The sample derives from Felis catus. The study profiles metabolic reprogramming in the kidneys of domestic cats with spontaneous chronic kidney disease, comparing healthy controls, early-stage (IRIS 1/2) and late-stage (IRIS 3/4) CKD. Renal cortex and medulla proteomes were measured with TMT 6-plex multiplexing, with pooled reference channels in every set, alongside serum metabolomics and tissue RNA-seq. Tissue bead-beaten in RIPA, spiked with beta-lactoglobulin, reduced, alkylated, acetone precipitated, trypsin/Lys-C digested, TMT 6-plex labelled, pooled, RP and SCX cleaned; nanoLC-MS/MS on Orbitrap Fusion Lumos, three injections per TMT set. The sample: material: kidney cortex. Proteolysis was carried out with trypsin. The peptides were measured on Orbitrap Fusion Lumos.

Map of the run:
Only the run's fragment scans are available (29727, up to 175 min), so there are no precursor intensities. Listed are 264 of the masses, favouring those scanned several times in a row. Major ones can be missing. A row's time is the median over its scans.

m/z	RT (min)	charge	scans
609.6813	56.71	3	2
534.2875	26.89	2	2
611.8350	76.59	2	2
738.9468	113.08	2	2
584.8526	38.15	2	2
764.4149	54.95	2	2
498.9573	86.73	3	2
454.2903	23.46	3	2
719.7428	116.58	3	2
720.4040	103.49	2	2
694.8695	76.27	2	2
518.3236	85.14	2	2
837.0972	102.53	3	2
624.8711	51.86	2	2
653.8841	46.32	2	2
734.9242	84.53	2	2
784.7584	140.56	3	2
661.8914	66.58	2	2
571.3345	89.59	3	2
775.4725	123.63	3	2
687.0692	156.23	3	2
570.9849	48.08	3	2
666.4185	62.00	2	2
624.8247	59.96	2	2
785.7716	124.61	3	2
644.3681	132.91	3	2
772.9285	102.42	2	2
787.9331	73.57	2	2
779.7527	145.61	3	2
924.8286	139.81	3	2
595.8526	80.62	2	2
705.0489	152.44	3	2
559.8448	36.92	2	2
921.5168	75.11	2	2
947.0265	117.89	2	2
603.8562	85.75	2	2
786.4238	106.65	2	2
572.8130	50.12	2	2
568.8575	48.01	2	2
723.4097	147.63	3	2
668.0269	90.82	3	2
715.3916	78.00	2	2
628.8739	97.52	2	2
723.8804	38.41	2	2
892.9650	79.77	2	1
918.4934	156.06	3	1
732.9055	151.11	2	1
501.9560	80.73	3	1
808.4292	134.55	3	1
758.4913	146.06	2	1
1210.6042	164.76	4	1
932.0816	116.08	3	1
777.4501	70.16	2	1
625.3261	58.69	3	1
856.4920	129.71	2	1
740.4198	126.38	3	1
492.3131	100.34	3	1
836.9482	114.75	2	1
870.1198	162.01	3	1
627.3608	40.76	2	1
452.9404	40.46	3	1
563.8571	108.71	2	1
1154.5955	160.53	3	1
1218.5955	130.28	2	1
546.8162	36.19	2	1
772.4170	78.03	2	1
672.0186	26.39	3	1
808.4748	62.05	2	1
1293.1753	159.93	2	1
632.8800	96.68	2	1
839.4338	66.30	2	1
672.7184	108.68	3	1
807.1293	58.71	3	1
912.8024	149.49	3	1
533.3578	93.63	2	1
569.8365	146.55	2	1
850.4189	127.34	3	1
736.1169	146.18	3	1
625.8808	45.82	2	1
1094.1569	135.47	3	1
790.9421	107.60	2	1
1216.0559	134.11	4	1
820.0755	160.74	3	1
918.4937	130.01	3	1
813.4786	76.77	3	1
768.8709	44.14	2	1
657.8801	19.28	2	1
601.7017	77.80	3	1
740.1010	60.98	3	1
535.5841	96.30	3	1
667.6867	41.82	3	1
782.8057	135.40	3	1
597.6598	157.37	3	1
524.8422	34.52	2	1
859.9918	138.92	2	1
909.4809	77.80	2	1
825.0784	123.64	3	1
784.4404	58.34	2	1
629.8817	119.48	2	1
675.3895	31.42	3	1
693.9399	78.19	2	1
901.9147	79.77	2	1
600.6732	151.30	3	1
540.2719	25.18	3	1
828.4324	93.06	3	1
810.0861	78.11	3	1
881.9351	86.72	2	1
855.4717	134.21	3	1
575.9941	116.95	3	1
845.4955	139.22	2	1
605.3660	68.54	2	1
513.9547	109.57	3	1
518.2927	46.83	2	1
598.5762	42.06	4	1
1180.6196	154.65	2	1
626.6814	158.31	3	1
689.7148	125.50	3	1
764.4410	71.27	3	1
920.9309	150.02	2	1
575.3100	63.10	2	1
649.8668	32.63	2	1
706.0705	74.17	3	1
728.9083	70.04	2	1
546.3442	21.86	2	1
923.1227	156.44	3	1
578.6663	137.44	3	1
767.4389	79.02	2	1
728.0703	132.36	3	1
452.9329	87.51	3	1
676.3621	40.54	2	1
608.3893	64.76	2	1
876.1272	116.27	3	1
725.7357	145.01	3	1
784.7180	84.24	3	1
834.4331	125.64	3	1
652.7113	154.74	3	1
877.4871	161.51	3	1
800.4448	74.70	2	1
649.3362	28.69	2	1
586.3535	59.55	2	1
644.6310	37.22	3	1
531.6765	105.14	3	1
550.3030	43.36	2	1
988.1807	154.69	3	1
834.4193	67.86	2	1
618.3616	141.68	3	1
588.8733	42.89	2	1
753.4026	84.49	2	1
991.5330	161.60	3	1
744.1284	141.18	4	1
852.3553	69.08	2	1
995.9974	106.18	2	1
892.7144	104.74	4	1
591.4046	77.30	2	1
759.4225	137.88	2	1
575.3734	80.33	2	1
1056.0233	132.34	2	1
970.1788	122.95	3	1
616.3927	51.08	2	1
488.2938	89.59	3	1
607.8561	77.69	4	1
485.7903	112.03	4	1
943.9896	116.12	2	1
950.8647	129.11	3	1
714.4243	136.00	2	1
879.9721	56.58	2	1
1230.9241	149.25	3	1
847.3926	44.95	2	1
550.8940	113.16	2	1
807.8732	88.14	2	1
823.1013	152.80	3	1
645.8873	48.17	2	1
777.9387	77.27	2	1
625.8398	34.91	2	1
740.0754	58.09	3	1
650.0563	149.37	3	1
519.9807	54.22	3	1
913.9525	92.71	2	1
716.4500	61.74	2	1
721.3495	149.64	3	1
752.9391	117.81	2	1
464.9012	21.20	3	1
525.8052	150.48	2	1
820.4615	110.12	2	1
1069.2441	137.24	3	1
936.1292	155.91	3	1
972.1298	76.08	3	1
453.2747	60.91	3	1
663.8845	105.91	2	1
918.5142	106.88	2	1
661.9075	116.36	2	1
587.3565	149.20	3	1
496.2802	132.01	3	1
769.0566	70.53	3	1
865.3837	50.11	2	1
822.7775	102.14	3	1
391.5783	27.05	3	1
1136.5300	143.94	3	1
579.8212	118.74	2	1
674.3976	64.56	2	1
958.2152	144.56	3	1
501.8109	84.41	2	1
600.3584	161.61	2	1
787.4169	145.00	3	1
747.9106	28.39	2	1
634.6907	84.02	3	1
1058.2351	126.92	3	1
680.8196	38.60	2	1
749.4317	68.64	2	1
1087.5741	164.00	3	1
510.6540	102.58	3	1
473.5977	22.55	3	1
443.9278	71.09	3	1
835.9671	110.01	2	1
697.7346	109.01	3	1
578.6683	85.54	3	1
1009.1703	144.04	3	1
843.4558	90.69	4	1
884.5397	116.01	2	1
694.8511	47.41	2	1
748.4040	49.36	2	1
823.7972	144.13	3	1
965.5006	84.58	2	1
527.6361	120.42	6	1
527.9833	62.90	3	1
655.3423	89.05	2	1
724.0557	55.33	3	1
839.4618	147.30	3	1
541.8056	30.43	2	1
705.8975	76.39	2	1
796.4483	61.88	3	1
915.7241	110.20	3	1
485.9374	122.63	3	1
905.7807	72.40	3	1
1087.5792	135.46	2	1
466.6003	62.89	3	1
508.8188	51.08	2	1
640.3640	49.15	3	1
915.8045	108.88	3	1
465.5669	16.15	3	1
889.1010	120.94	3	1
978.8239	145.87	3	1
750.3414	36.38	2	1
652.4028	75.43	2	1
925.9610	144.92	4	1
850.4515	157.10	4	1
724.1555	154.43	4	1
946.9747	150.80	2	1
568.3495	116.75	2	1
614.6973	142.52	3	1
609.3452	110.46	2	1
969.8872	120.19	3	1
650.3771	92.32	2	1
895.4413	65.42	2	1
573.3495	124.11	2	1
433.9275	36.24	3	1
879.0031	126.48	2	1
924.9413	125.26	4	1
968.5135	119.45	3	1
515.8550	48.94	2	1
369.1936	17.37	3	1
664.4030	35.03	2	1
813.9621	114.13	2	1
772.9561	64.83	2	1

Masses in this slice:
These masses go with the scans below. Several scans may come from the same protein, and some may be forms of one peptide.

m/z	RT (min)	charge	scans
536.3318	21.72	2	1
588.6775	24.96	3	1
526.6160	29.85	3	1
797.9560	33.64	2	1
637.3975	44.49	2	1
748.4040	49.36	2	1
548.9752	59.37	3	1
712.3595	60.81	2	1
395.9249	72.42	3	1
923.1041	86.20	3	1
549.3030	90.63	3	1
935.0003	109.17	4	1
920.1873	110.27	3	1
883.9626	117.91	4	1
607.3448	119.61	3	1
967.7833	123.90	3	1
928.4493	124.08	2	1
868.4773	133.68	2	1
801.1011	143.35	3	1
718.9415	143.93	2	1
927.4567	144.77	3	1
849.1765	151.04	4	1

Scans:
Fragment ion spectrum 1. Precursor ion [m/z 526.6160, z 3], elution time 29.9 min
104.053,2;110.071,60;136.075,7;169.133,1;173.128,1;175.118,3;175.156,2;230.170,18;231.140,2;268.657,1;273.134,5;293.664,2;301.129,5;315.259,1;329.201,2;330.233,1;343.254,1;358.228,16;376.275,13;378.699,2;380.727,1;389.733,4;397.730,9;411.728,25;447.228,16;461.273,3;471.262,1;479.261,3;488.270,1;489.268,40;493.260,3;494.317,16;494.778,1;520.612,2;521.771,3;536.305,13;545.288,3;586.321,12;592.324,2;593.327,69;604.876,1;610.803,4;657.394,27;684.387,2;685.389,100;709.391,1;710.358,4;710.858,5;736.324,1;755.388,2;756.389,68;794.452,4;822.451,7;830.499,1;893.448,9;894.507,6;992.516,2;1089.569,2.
Identified fragments:
376.275 y1 +K(tmt)
536.305 y2 +C(cam)
268.657 y2++
593.327 y3 +G
756.389 y4 +Y
378.699 y4++
893.448 y5 +H
447.228 y5++
992.516 y6 +V
1089.569 y7 +P
545.288 y7++
610.803 y8++ +M
358.228 b1 +(tmt)-Q
489.268 b2 +M
586.321 b3 +P
685.389 b4 +V
822.451 b5 +H
411.728 b5++
493.260 b6++ +Y
521.771 b7++ +G
471.262 b2-H2O
330.233 a1
461.273 a2
657.394 a4
794.452 a5
520.612 precursor-H2O+++
273.134 int HY-CO
301.129 int HY
104.053 imm. M
110.071 imm. H
136.075 imm. Y
230.170 tag ion
Interpretation: (tmt)-QMPVHYGC(cam)K(tmt) [99%]
From: 2-oxoisovalerate dehydrogenase subunit alpha (TMEM91, A0ABI7XAC1)

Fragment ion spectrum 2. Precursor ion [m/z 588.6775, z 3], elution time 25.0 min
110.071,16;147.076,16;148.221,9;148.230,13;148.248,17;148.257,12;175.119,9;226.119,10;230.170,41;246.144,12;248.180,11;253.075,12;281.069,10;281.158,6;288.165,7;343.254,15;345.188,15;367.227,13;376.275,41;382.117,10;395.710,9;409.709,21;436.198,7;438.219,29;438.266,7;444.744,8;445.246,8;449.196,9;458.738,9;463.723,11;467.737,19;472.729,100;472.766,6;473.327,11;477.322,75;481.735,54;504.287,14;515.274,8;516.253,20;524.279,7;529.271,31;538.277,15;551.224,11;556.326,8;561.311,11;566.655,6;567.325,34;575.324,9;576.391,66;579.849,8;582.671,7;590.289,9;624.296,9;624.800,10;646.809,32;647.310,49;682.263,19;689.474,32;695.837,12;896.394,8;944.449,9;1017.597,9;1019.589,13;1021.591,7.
Identified fragments:
376.275 y1 +K(tmt)
477.322 y2 +T
576.391 y3 +V
689.474 y4 +L
367.227 b1 +(tmt)-H
504.287 b2 +H
561.311 b3 +G
281.158 b3++
345.188 b4++ +Q
409.709 b5++ +E
438.219 b6++ +G
481.735 b7++ +S
538.277 b8++ +I
944.449 b7-H2O
472.729 b7-H2O++
529.271 b8-H2O++
582.671 precursor-H2O+++
110.071 imm. H
230.170 tag ion
Interpretation: (tmt)-HHGQEGSILVTK(tmt) [99%]
From: mannose-1-phosphate guanylyltransferase (GMPPB, A0ABI7ZRE7)

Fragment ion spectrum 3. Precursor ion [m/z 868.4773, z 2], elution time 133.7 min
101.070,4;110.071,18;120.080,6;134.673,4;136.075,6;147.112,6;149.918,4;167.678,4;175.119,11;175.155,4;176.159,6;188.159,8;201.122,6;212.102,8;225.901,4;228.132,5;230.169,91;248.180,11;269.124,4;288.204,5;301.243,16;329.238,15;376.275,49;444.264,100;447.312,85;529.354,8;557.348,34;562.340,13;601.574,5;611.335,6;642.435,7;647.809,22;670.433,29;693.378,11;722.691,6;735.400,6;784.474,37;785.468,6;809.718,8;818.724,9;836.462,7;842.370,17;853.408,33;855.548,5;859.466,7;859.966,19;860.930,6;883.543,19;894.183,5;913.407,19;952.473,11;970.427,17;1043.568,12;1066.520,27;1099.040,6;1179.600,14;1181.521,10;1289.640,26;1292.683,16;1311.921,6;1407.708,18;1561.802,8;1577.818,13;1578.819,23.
Identified fragments:
376.275 y1 +K(tmt)
447.312 y2 +A
562.340 y3 +D
693.378 y4 +M
853.408 y5 +C(cam)
952.473 y6 +V
1066.520 y7 +N
1179.600 y8 +L
1292.683 y9 +L
1407.708 y10 +D
329.238 b1 +(tmt)-V
444.264 b2 +D
557.348 b3 +L
670.433 b4 +L
784.474 b5 +N
883.543 b6 +V
1043.568 b7 +C(cam)
1289.640 b9 +MD
301.243 a1
529.354 a3
642.435 a4
855.548 a6
859.466 precursor-H2O++
859.966 precursor-NH3++
228.132 int LN
230.169 tag ion
Interpretation: (tmt)-VDLLNVC(cam)MDAK(tmt) [99%]
From: Folate receptor-like domain-containing protein (FOLR1, A0ABI8A8H4)

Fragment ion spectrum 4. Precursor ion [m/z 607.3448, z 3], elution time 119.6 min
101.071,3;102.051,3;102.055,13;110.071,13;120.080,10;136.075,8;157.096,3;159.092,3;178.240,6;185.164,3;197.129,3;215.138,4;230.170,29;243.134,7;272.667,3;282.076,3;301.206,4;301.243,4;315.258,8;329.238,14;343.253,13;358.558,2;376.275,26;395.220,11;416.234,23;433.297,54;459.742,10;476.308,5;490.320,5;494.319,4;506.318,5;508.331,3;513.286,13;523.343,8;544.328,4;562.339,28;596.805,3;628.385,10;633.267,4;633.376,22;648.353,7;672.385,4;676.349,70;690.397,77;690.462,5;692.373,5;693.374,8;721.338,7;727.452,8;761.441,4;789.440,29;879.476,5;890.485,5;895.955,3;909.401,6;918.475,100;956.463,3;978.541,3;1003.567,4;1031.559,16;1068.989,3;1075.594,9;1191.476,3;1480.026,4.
Identified fragments:
376.275 y1 +K(tmt)
433.297 y2 +G
562.339 y3 +E
633.376 y4 +A
690.397 y5 +G
301.206 b1 +(tmt)-A
416.234 b2 +D
513.286 b3 +P
676.349 b4 +Y
789.440 b5 +I
918.475 b6 +E
1031.559 b7 +I
544.328 y3-H2O
272.667 y3-H2O++
672.385 y5-H2O
648.353 a4
761.441 a5
890.485 a6
1003.567 a7
157.096 int VG
215.138 int IE-CO
243.134 int IE
102.055 imm. E
136.075 imm. Y
230.170 tag ion
Interpretation: (tmt)-ADPYIEIVGAEGK(tmt) [99%]
From: Deoxynucleoside triphosphate triphosphohydrolase SAMHD1 (SAMHD1, M3WHZ0)

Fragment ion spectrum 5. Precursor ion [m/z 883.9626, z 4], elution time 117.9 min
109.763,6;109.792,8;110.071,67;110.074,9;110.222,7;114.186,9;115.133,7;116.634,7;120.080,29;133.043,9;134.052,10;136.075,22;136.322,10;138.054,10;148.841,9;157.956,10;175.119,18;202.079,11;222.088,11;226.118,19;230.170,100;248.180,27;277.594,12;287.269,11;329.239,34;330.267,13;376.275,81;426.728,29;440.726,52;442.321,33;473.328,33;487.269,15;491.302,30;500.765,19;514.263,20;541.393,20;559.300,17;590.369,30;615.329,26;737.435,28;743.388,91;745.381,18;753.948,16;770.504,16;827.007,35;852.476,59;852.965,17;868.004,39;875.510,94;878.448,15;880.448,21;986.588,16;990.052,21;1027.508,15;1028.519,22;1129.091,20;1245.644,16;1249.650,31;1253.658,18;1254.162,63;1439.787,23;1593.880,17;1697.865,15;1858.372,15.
Identified fragments:
376.275 y1 +K(tmt)
491.302 y2 +D
590.369 y3 +V
737.435 y4 +F
1249.650 y10
990.052 y14++
1253.658 y19++
487.269 b2 +(tmt)-QE
615.329 b3 +Q
743.388 b4 +Q
880.448 b5 +H
440.726 b5++
1027.508 b6 +F
514.263 b6++
226.118 int PGA
110.071 imm. H
120.080 imm. F
230.170 tag ion
Interpretation: (tmt)-QEQQHFPSLDDK(tmt)PQFPGASAEFVDK(tmt) [90%]
From: 2-oxoisovalerate dehydrogenase subunit alpha (TMEM91, A0ABI7XAC1)

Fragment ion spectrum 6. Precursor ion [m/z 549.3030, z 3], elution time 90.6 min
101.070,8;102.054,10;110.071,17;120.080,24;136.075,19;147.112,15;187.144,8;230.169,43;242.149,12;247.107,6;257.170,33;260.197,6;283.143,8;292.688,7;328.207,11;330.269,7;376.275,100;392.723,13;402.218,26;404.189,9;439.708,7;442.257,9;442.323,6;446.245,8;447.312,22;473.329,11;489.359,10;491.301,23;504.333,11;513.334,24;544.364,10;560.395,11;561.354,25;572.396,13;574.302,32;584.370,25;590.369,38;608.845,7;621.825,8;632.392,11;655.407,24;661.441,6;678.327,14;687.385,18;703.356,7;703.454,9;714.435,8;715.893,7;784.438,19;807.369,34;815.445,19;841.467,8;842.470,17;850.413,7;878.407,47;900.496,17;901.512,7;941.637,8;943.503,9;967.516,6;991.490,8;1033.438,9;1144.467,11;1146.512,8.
Identified fragments:
376.275 y1 +K(tmt)
513.334 y2 +H
257.170 y2++
584.370 y3 +A
292.688 y3++
655.407 y4 +A
328.207 y4++
402.218 b2 +(tmt)-GN(deam)
678.327 b4 +FE
807.369 b5 +E
878.407 b6 +A
991.490 b7 +L
850.413 a6
102.054 imm. E
110.071 imm. H
120.080 imm. F
230.169 tag ion
Interpretation: (tmt)-GN(deam)FEEALAAHK(tmt) [98%]
From: Protein disulfide-isomerase (P4HB, A0ABI7YP54)

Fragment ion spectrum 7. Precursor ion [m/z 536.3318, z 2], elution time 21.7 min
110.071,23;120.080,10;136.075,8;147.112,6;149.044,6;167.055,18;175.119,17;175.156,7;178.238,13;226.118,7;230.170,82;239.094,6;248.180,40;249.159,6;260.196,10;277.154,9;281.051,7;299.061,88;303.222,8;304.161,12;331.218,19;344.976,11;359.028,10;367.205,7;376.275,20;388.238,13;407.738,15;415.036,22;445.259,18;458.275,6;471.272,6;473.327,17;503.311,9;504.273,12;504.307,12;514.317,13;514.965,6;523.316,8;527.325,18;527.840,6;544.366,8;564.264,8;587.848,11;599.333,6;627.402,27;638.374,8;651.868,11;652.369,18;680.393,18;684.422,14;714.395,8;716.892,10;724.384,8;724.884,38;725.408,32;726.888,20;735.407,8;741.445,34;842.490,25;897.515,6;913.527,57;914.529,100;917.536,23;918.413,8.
Identified fragments:
376.275 y1 +K(tmt)
473.327 y2 +P
627.402 y4 +PG
684.422 y5 +G
741.445 y6 +G
331.218 b1 +(tmt)-T
388.238 b2 +G
445.259 b3 +G
599.333 b5 +PG
303.222 a1
527.325 precursor-H2O++
230.170 tag ion
Interpretation: (tmt)-TGGPGPK(tmt) [95%]
From: Acyl-CoA dehydrogenase family member 8 (ACAD8, A0ABI7XAX1)

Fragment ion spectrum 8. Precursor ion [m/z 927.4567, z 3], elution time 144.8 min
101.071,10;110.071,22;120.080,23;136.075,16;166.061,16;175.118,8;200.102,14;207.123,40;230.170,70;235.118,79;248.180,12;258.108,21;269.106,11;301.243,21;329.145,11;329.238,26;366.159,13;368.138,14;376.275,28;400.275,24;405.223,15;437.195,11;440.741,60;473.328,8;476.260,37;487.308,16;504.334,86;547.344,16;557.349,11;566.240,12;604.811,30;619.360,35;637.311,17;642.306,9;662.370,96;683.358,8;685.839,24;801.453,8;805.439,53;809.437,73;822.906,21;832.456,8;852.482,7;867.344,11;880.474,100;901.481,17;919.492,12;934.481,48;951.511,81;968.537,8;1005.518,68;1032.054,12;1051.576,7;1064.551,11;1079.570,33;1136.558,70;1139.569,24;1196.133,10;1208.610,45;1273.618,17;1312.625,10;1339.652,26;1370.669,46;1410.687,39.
Identified fragments:
376.275 y1 +K(tmt)
504.334 y2 +Q
619.360 y3 +D
805.439 y4 +W
934.481 y5 +E
1005.518 y6 +A
1136.558 y7 +M
1273.618 y8 +H
637.311 y8++
1370.669 y9 +P
685.839 y9++
329.238 b1 +(tmt)-V
400.275 b2 +A
547.344 b3 +F
662.370 b4 +D
809.437 b5 +F
880.474 b6 +A
951.511 b7 +A
1079.570 b8 +Q
1208.610 b9 +E
1339.652 b10 +M
1410.687 b11 +A
822.906 b13++ +PH
487.308 y2-NH3
301.243 a1
852.482 a6
1051.576 a8
200.102 int AQ
207.123 int PH-CO
235.118 int PH
258.108 int QE
269.106 int HM
329.145 int AQE
366.159 int PHM
437.195 int MAPH
566.240 int PHMAE
101.071 imm. Q
110.071 imm. H
120.080 imm. F
230.170 tag ion
Interpretation: (tmt)-VAFDFAAQEMAPHMAEWDQK(tmt) [99%]
From: Acyl-CoA dehydrogenase family member 8 (ACAD8, A0ABI7XAX1)

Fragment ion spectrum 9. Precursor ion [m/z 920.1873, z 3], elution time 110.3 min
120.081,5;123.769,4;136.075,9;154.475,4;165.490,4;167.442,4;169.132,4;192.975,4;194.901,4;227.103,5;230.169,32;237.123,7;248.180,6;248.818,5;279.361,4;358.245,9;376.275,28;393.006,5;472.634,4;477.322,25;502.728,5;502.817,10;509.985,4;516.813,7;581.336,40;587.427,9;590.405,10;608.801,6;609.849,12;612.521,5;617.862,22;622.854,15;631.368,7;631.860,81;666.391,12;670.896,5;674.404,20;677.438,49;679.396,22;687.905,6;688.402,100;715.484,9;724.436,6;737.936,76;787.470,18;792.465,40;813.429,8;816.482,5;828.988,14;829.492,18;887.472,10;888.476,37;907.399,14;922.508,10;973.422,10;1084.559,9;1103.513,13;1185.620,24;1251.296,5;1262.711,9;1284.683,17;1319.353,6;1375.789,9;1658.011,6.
Identified fragments:
376.275 y1 +K(tmt)
477.322 y2 +T
590.405 y3 +I
677.438 y4 +S
792.465 y5 +D
1185.620 y8 +TYE
1284.683 y9 +V
587.427 b1 +(tmt)-K(tmt)
715.484 b2 +Q
358.245 b2++
516.813 b5++ +PGY
581.336 b6++ +E
1262.711 b7 +T
631.860 b7++
1375.789 b8 +L
688.402 b8++
737.936 b9++ +V
787.470 b10++ +V
622.854 b7-H2O++
679.396 b8-H2O++
828.988 b11-H2O++
136.075 imm. Y
230.169 tag ion
829.492 b11-H2O++ M+1
Interpretation: (tmt)-K(tmt)QPGYETLVVTYEDSITK(tmt) [99%]
From: Enoyl-CoA delta isomerase 2 (ECI2, A0ABI8A2R4)

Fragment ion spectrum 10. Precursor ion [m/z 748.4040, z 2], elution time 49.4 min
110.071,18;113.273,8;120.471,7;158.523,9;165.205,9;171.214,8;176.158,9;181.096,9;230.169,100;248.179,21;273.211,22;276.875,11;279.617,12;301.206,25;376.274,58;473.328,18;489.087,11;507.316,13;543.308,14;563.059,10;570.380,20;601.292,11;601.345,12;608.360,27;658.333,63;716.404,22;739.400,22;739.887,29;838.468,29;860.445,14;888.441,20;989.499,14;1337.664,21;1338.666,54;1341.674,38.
Identified fragments:
376.274 y1 +K(tmt)
507.316 y2 +M
608.360 y3 +T
739.400 y4 +M
838.468 y5 +V
301.206 b1 +(tmt)-A
543.308 b3 +QN
658.333 b4 +D
888.441 b6 +VM
273.211 a1
860.445 a6
739.887 precursor-NH3++
230.169 tag ion
Interpretation: (tmt)-AQNDVMTMK(tmt) [99%]
From: Dihydrouridine synthase 4 like (DUS4L, A0ABI7X7E3)

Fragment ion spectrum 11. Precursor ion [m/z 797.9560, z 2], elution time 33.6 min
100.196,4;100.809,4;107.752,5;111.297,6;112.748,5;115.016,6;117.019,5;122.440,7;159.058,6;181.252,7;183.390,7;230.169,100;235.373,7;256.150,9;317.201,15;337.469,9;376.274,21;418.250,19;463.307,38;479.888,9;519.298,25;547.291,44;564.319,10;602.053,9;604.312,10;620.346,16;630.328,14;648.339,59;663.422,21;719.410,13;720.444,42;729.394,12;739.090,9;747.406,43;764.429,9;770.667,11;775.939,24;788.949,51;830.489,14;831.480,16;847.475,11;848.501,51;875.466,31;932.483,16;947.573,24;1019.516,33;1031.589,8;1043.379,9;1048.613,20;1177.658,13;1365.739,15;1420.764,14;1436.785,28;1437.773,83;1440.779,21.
Identified fragments:
376.274 y1 +K(tmt)
463.307 y2 +S
663.422 y4 +SI
720.444 y5 +G
848.501 y6 +Q
947.573 y7 +V
1048.613 y8 +T
1177.658 y9 +E
317.201 b1 +(tmt)-S
418.250 b2 +T
547.291 b3 +E
648.339 b4 +T
747.406 b5 +V
875.466 b6 +Q
932.483 b7 +G
1019.516 b8 +S
830.489 y6-H2O
831.480 y6-NH3
1031.589 y8-NH3
630.328 b4-H2O
729.394 b5-H2O
519.298 a3
620.346 a4
719.410 a5
847.475 a6
788.949 precursor-H2O++
230.169 tag ion
Interpretation: (tmt)-STETVQGSISK(tmt) [99%]
From: Histidine kinase/HSP90-like ATPase domain-containing protein (TRAP1, A0ABI7WSF0)

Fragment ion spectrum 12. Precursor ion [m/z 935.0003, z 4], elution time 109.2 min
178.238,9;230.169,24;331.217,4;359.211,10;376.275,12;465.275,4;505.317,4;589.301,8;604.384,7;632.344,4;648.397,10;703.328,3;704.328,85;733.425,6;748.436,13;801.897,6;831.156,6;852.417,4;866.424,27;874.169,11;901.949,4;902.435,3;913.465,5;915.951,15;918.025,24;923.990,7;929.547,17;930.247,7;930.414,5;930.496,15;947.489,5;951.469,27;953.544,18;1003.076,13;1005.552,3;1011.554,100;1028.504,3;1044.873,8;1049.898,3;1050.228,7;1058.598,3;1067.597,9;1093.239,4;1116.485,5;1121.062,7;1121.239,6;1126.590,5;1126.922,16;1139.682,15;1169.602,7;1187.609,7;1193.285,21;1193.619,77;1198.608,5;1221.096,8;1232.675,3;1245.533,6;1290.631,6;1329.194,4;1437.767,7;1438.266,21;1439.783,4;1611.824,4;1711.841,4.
Identified fragments: no assignments
Interpretation: unidentified
A peptide near this m/z would explain some peaks: (tmt)-ETEDPEGEEK(tmt)EVAPLEAERPLPVEVEK(tmt)/4 at m/z 934.75, with y1 376.275, y2 505.317, b3 589.301, y3 604.384, b4 704.328, y4 733.425, y6 929.547, b8 1116.485, y8 1139.682, b9 1245.533

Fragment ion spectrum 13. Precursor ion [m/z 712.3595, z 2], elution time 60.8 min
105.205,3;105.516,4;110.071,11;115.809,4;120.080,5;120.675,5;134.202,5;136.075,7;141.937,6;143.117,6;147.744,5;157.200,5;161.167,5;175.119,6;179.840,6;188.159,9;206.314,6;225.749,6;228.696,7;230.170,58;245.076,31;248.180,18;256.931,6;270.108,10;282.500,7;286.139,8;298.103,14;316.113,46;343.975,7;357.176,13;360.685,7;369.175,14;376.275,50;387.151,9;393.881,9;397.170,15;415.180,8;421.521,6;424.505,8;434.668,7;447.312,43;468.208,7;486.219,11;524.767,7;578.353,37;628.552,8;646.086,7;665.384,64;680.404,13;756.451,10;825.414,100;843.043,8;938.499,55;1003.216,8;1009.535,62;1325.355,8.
Identified fragments:
376.275 y1 +K(tmt)
447.312 y2 +A
578.353 y3 +M
665.384 y4 +S
825.414 y5 +C(cam)
938.499 y6 +L
1009.535 y7 +A
245.076 b2 +ED
316.113 b3 +A
415.180 b4 +V
486.219 b5 +A
298.103 b3-H2O
397.170 b4-H2O
468.208 b5-H2O
286.139 int DAV
357.176 int DAVA
230.170 tag ion
Interpretation: EDAVALC(cam)SMAK(tmt) [99%]
From: Acyl-CoA dehydrogenase family member 8 (ACAD8, A0ABI7XAX1)

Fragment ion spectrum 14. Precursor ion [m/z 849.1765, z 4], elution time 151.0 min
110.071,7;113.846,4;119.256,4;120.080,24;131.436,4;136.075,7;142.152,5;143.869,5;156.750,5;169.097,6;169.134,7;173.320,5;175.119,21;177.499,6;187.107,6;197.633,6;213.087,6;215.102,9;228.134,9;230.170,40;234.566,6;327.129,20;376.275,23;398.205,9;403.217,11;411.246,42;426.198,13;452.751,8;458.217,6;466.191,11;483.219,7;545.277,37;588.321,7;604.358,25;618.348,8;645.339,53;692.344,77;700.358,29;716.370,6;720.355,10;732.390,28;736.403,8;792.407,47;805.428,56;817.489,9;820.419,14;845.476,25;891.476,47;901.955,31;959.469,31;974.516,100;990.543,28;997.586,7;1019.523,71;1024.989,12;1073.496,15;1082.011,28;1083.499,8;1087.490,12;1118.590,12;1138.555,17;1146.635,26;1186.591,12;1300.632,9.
Identified fragments:
175.119 y1 +R
411.246 y3 +HV
736.403 y6 +PID
604.358 y8++ +K(tmt)N
820.419 y12++
901.955 y13++ +Y
959.469 y14++ +D
1024.989 y15++ +M
1082.011 y16++ +N
1138.555 y17++ +I
545.277 b3 +(tmt)-AED
692.344 b4 +F
805.428 b5 +I
1019.523 b7 +VD
1118.590 b8 +V
1073.496 y16-NH3++
187.107 int VD-CO
215.102 int VD
228.134 int IN
110.071 imm. H
120.080 imm. F
136.075 imm. Y
230.170 tag ion
Interpretation: (tmt)-AEDFIVDVINMDYGMEDK(tmt)NPIDHVR [99%]
From: Deoxynucleoside triphosphate triphosphohydrolase SAMHD1 (SAMHD1, M3WHZ0)

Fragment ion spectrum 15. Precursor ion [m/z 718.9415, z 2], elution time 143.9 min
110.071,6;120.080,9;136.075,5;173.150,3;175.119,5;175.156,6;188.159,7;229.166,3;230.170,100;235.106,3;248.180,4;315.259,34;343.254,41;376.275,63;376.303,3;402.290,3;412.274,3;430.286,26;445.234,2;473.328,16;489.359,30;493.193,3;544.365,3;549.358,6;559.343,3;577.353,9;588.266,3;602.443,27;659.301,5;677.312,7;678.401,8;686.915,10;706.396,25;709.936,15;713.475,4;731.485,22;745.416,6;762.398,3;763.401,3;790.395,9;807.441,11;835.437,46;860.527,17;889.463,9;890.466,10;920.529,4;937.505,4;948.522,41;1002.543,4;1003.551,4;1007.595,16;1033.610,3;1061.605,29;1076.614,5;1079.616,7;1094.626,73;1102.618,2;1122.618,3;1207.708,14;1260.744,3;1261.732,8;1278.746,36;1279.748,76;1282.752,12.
Identified fragments:
376.275 y1 +K(tmt)
489.359 y2 +L
602.443 y3 +L
731.485 y4 +E
860.527 y5 +E
1007.595 y6 +F
1094.626 y7 +S
343.254 b1 +(tmt)-I
430.286 b2 +S
577.353 b3 +F
706.396 b4 +E
835.437 b5 +E
948.522 b6 +L
1061.605 b7 +L
713.475 y4-H2O
1076.614 y7-H2O
412.274 b2-H2O
559.343 b3-H2O
315.259 a1
402.290 a2
549.358 a3
678.401 a4
807.441 a5
920.529 a6
1033.610 a7
709.936 precursor-H2O++
235.106 int SF
493.193 int SFEE
120.080 imm. F
230.170 tag ion
Interpretation: (tmt)-ISFEELLK(tmt) [99%]
From: peptide-methionine (S)-S-oxide reductase (MSRA, A0ABI7ZFZ3)

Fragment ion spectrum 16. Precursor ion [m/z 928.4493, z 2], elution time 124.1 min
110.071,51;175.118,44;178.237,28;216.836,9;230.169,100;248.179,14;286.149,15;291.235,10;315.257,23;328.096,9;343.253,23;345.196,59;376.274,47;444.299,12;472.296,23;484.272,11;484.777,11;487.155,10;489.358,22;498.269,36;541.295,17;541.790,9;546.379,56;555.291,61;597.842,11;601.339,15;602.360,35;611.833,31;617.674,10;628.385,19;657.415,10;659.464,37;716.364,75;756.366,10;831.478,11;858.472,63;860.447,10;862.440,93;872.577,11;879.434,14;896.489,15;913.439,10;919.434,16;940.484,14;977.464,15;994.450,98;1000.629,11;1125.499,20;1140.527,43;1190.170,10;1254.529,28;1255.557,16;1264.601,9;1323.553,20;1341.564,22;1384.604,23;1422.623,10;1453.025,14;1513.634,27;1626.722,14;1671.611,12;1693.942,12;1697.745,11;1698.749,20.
Identified fragments:
175.118 y1 +R
602.360 y5
862.440 y7 +ME
977.464 y8 +D
1140.527 y9 +Y
1255.557 y10 +D
1384.604 y11 +E
1513.634 y12 +E
343.253 b1 +(tmt)-L
472.296 b2 +E
601.339 b3 +E
716.364 b4 +D
879.434 b5 +Y
994.450 b6 +D
1125.499 b7 +M
1254.529 b8 +E
1341.564 b9 +S
286.149 y2-NH3
1323.553 b9-H2O
1422.623 b10-H2O
315.257 a1
444.299 a2
919.434 precursor-H2O++
230.169 tag ion
Interpretation: (tmt)-LEEDYDMESVLQR [99%]
From: Serpin domain-containing protein (SERPINB9, A0ABI7XTT4)

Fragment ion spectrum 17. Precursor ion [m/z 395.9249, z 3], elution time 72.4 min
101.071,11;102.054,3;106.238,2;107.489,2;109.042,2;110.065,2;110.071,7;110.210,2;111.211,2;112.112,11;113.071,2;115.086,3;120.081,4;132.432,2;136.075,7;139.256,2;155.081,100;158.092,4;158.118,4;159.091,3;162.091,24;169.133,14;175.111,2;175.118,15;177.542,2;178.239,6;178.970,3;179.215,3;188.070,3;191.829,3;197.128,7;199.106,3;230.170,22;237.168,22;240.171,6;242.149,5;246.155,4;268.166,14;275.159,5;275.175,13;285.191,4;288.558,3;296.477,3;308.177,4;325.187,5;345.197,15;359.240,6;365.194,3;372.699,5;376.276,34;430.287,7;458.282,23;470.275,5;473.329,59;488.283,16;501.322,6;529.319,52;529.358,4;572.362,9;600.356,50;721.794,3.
Identified fragments:
376.276 y1 +K(tmt)
473.329 y2 +P
237.168 y2++
345.197 b1 +(tmt)-D
458.282 b2 +L
529.319 b3 +A
600.356 b4 +A
430.287 a2
501.322 a3
572.362 a4
230.170 tag ion
Interpretation: (tmt)-DLAAIPK(tmt) [90%]
From: HP domain-containing protein (DMTN, A0ABI7Z725)

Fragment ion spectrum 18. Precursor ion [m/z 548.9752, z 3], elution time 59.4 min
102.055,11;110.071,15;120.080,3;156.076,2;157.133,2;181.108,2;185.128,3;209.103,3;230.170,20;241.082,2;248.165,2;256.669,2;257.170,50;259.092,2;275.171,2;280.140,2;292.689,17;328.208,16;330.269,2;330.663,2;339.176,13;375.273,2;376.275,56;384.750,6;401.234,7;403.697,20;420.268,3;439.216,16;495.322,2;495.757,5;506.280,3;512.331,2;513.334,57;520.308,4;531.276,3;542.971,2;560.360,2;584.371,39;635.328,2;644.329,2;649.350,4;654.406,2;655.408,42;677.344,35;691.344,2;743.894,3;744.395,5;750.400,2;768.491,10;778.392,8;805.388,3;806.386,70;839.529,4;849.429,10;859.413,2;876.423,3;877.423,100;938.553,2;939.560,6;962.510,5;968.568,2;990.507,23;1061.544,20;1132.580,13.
Relative to scan 6, the neutral mass is about 0.98 Da lighter. The peaks in common include that scan's y1, y2, y2++, y3, y3++, y4 and y4++. Moved by the same mass: scan 6's b2 to 401.234, b4 to 677.344, b5 to 806.386, b6 to 877.423, b7 to 990.507.
Identified fragments:
376.275 y1 +K(tmt)
513.334 y2 +H
257.170 y2++
584.371 y3 +A
292.689 y3++
655.408 y4 +A
328.208 y4++
768.491 y5 +L
384.750 y5++
839.529 y6 +A
420.268 y6++
968.568 y7 +E
401.234 b2 +(tmt)-GN
677.344 b4 +FE
806.386 b5 +E
877.423 b6 +A
990.507 b7 +L
1061.544 b8 +A
1132.580 b9 +A
635.328 b10++ +H
495.322 y2-H2O
531.276 b3-NH3
859.413 b6-H2O
520.308 a3
649.350 a4
778.392 a5
849.429 a6
962.510 a7
542.971 precursor-H2O+++
157.133 int AL-CO
181.108 int AH-CO
185.128 int AL
209.103 int AH
241.082 int EE-H2O
259.092 int EE
280.140 int AAH
102.055 imm. E
110.071 imm. H
120.080 imm. F
230.170 tag ion
Interpretation: (tmt)-GNFEEALAAHK(tmt) [99%]
From: Protein disulfide-isomerase (P4HB, A0ABI7YP54)

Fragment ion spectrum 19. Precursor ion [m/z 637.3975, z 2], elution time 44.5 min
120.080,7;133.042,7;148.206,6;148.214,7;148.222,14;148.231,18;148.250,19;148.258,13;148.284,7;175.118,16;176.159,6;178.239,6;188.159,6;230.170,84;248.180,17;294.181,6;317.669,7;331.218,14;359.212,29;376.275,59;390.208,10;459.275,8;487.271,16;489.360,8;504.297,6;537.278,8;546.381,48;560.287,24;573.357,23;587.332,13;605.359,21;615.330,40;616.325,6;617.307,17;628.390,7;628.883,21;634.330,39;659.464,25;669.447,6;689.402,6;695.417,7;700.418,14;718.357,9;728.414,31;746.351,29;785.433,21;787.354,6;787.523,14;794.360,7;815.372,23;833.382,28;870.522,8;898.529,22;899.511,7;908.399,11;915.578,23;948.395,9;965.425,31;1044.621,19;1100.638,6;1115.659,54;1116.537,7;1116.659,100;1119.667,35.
Identified fragments:
376.275 y1 +K(tmt)
489.360 y2 +L
546.381 y3 +G
659.464 y4 +L
787.523 y5 +Q
915.578 y6 +Q
359.212 b1 +(tmt)-E
487.271 b2 +Q
615.330 b3 +Q
728.414 b4 +L
785.433 b5 +G
331.218 a1
459.275 a2
587.332 a3
700.418 a4
628.390 precursor-H2O++
628.883 precursor-NH3++
230.170 tag ion
Interpretation: (tmt)-EQQLGLK(tmt) [99%]
From: PCI domain-containing protein (COPS7A, A0ABI7YDA4)

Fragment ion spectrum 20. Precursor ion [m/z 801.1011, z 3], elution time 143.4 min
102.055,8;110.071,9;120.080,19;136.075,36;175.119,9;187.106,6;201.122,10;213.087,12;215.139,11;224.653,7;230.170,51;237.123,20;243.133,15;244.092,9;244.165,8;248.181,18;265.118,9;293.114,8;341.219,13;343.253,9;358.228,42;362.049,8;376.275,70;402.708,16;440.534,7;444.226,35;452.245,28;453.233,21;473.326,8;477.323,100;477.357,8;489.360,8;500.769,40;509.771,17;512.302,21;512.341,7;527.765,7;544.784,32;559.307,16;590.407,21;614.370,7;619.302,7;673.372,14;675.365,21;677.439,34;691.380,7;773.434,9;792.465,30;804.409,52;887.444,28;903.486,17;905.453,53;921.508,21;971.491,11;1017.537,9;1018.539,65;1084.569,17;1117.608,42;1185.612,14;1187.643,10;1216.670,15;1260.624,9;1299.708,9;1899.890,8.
Relative to scan 9, this peptide measures about 357.26 Da lighter. Recurring here: scan 9's y1, y2, y3, y4, y5 and y8. Shifted by that mass: that scan's b2 to 358.228 (b1 here), b7 to 905.453 (b6 here), b8 to 1018.539 (b7 here).
Identified fragments:
376.275 y1 +K(tmt)
477.323 y2 +T
590.407 y3 +I
677.439 y4 +S
792.465 y5 +D
921.508 y6 +E
1084.569 y7 +Y
1185.612 y8 +T
358.228 b1 +(tmt)-Q
512.302 b3 +PG
675.365 b4 +Y
804.409 b5 +E
905.453 b6 +T
1018.539 b7 +L
1117.608 b8 +V
1216.670 b9 +V
887.444 b6-H2O
1299.708 b10-H2O
201.122 int VT
215.139 int TL
237.123 int TY-CO
265.118 int TY
293.114 int YE
102.055 imm. E
136.075 imm. Y
230.170 tag ion
Interpretation: (tmt)-QPGYETLVVTYEDSITK(tmt) [99%]
From: Enoyl-CoA delta isomerase 2 (ECI2, A0ABI8A2R4)

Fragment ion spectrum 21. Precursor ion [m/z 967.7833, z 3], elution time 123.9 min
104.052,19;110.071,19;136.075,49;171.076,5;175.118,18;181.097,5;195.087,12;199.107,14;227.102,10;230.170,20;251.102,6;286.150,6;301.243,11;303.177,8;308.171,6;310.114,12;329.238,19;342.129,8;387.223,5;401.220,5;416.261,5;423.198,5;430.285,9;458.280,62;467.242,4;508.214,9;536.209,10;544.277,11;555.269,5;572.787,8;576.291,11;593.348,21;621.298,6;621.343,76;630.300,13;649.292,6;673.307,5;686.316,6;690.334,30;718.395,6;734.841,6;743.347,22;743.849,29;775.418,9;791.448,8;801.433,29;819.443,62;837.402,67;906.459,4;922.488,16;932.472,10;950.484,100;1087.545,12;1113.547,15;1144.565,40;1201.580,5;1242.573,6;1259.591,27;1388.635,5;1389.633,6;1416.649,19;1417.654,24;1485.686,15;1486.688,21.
Identified fragments: no assignments
Interpretation: no peptide assigned

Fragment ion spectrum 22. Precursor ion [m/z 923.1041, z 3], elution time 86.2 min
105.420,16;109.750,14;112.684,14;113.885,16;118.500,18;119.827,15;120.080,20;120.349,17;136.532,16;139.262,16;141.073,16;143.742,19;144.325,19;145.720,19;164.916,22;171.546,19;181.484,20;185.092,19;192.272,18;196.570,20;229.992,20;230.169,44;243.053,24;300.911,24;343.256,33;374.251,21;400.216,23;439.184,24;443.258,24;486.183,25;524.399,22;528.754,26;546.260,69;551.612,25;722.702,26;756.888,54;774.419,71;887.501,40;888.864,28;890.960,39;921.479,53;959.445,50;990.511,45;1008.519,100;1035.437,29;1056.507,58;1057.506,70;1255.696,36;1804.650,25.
Identified fragments:
546.260 y5
959.445 y9
1056.507 y10 +P
528.754 y10++
343.256 b1 +(tmt)-L
774.419 b5
921.479 b6 +F
1008.519 b7 +S
990.511 b7-H2O
120.080 imm. F
230.169 tag ion
1057.506 y10 M+1
Interpretation: (tmt)-LQSTDFSPSGSETGSPGLQN(deam)GEGQR as its M+1 isotope [80%]
From: HP domain-containing protein (DMTN, A0ABI7Z725), if the peptide is right

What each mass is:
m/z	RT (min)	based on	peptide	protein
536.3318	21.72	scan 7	(tmt)-TGGPGPK(tmt)	ACAD8
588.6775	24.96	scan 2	(tmt)-HHGQEGSILVTK(tmt)	GMPPB
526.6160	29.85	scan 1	(tmt)-QMPVHYGC(cam)K(tmt)	TMEM91
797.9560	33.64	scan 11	(tmt)-STETVQGSISK(tmt)	TRAP1
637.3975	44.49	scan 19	(tmt)-EQQLGLK(tmt)	COPS7A
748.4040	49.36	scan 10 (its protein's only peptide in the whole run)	(tmt)-AQNDVMTMK(tmt)	DUS4L (rests on one peptide)
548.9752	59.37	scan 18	(tmt)-GNFEEALAAHK(tmt)	P4HB
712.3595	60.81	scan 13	EDAVALC(cam)SMAK(tmt)	ACAD8
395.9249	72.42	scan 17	(tmt)-DLAAIPK(tmt)	DMTN
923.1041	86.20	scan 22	(tmt)-LQSTDFSPSGSETGSPGLQN(deam)GEGQR as its M+1 isotope (uncertain)	DMTN, if the peptide is right
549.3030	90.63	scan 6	(tmt)-GN(deam)FEEALAAHK(tmt)	P4HB
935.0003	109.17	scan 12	unknown	-
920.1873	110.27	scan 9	(tmt)-K(tmt)QPGYETLVVTYEDSITK(tmt)	ECI2
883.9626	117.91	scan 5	(tmt)-QEQQHFPSLDDK(tmt)PQFPGASAEFVDK(tmt)	TMEM91
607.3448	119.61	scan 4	(tmt)-ADPYIEIVGAEGK(tmt)	SAMHD1
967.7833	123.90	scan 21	unknown	-
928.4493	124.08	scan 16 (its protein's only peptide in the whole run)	(tmt)-LEEDYDMESVLQR	SERPINB9 (rests on one peptide)
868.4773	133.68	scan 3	(tmt)-VDLLNVC(cam)MDAK(tmt)	FOLR1
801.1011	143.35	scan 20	(tmt)-QPGYETLVVTYEDSITK(tmt)	ECI2
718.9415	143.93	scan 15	(tmt)-ISFEELLK(tmt)	MSRA
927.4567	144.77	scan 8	(tmt)-VAFDFAAQEMAPHMAEWDQK(tmt)	ACAD8
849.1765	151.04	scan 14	(tmt)-AEDFIVDVINMDYGMEDK(tmt)NPIDHVR	SAMHD1

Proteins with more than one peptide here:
- Scans 1 and 5: 2 peptides of 2-oxoisovalerate dehydrogenase subunit alpha (TMEM91, A0ABI7XAC1). These scans cover residues 139-163 and 289-297 of its 544 residues.
- Scans 4 and 14: 2 peptides of Deoxynucleoside triphosphate triphosphohydrolase SAMHD1 (SAMHD1, M3WHZ0). These scans cover residues 393-405 and 496-520 of its 627 residues.
- Scans 7, 8 and 13: 3 peptides of Acyl-CoA dehydrogenase family member 8 (ACAD8, A0ABI7XAX1). These scans cover residues 51-70, 207-213 and 345-355 of its 415 residues.
- Scans 9 and 20: 2 peptides of Enoyl-CoA delta isomerase 2 (ECI2, A0ABI8A2R4). These scans cover residues 200-217 of its 482 residues.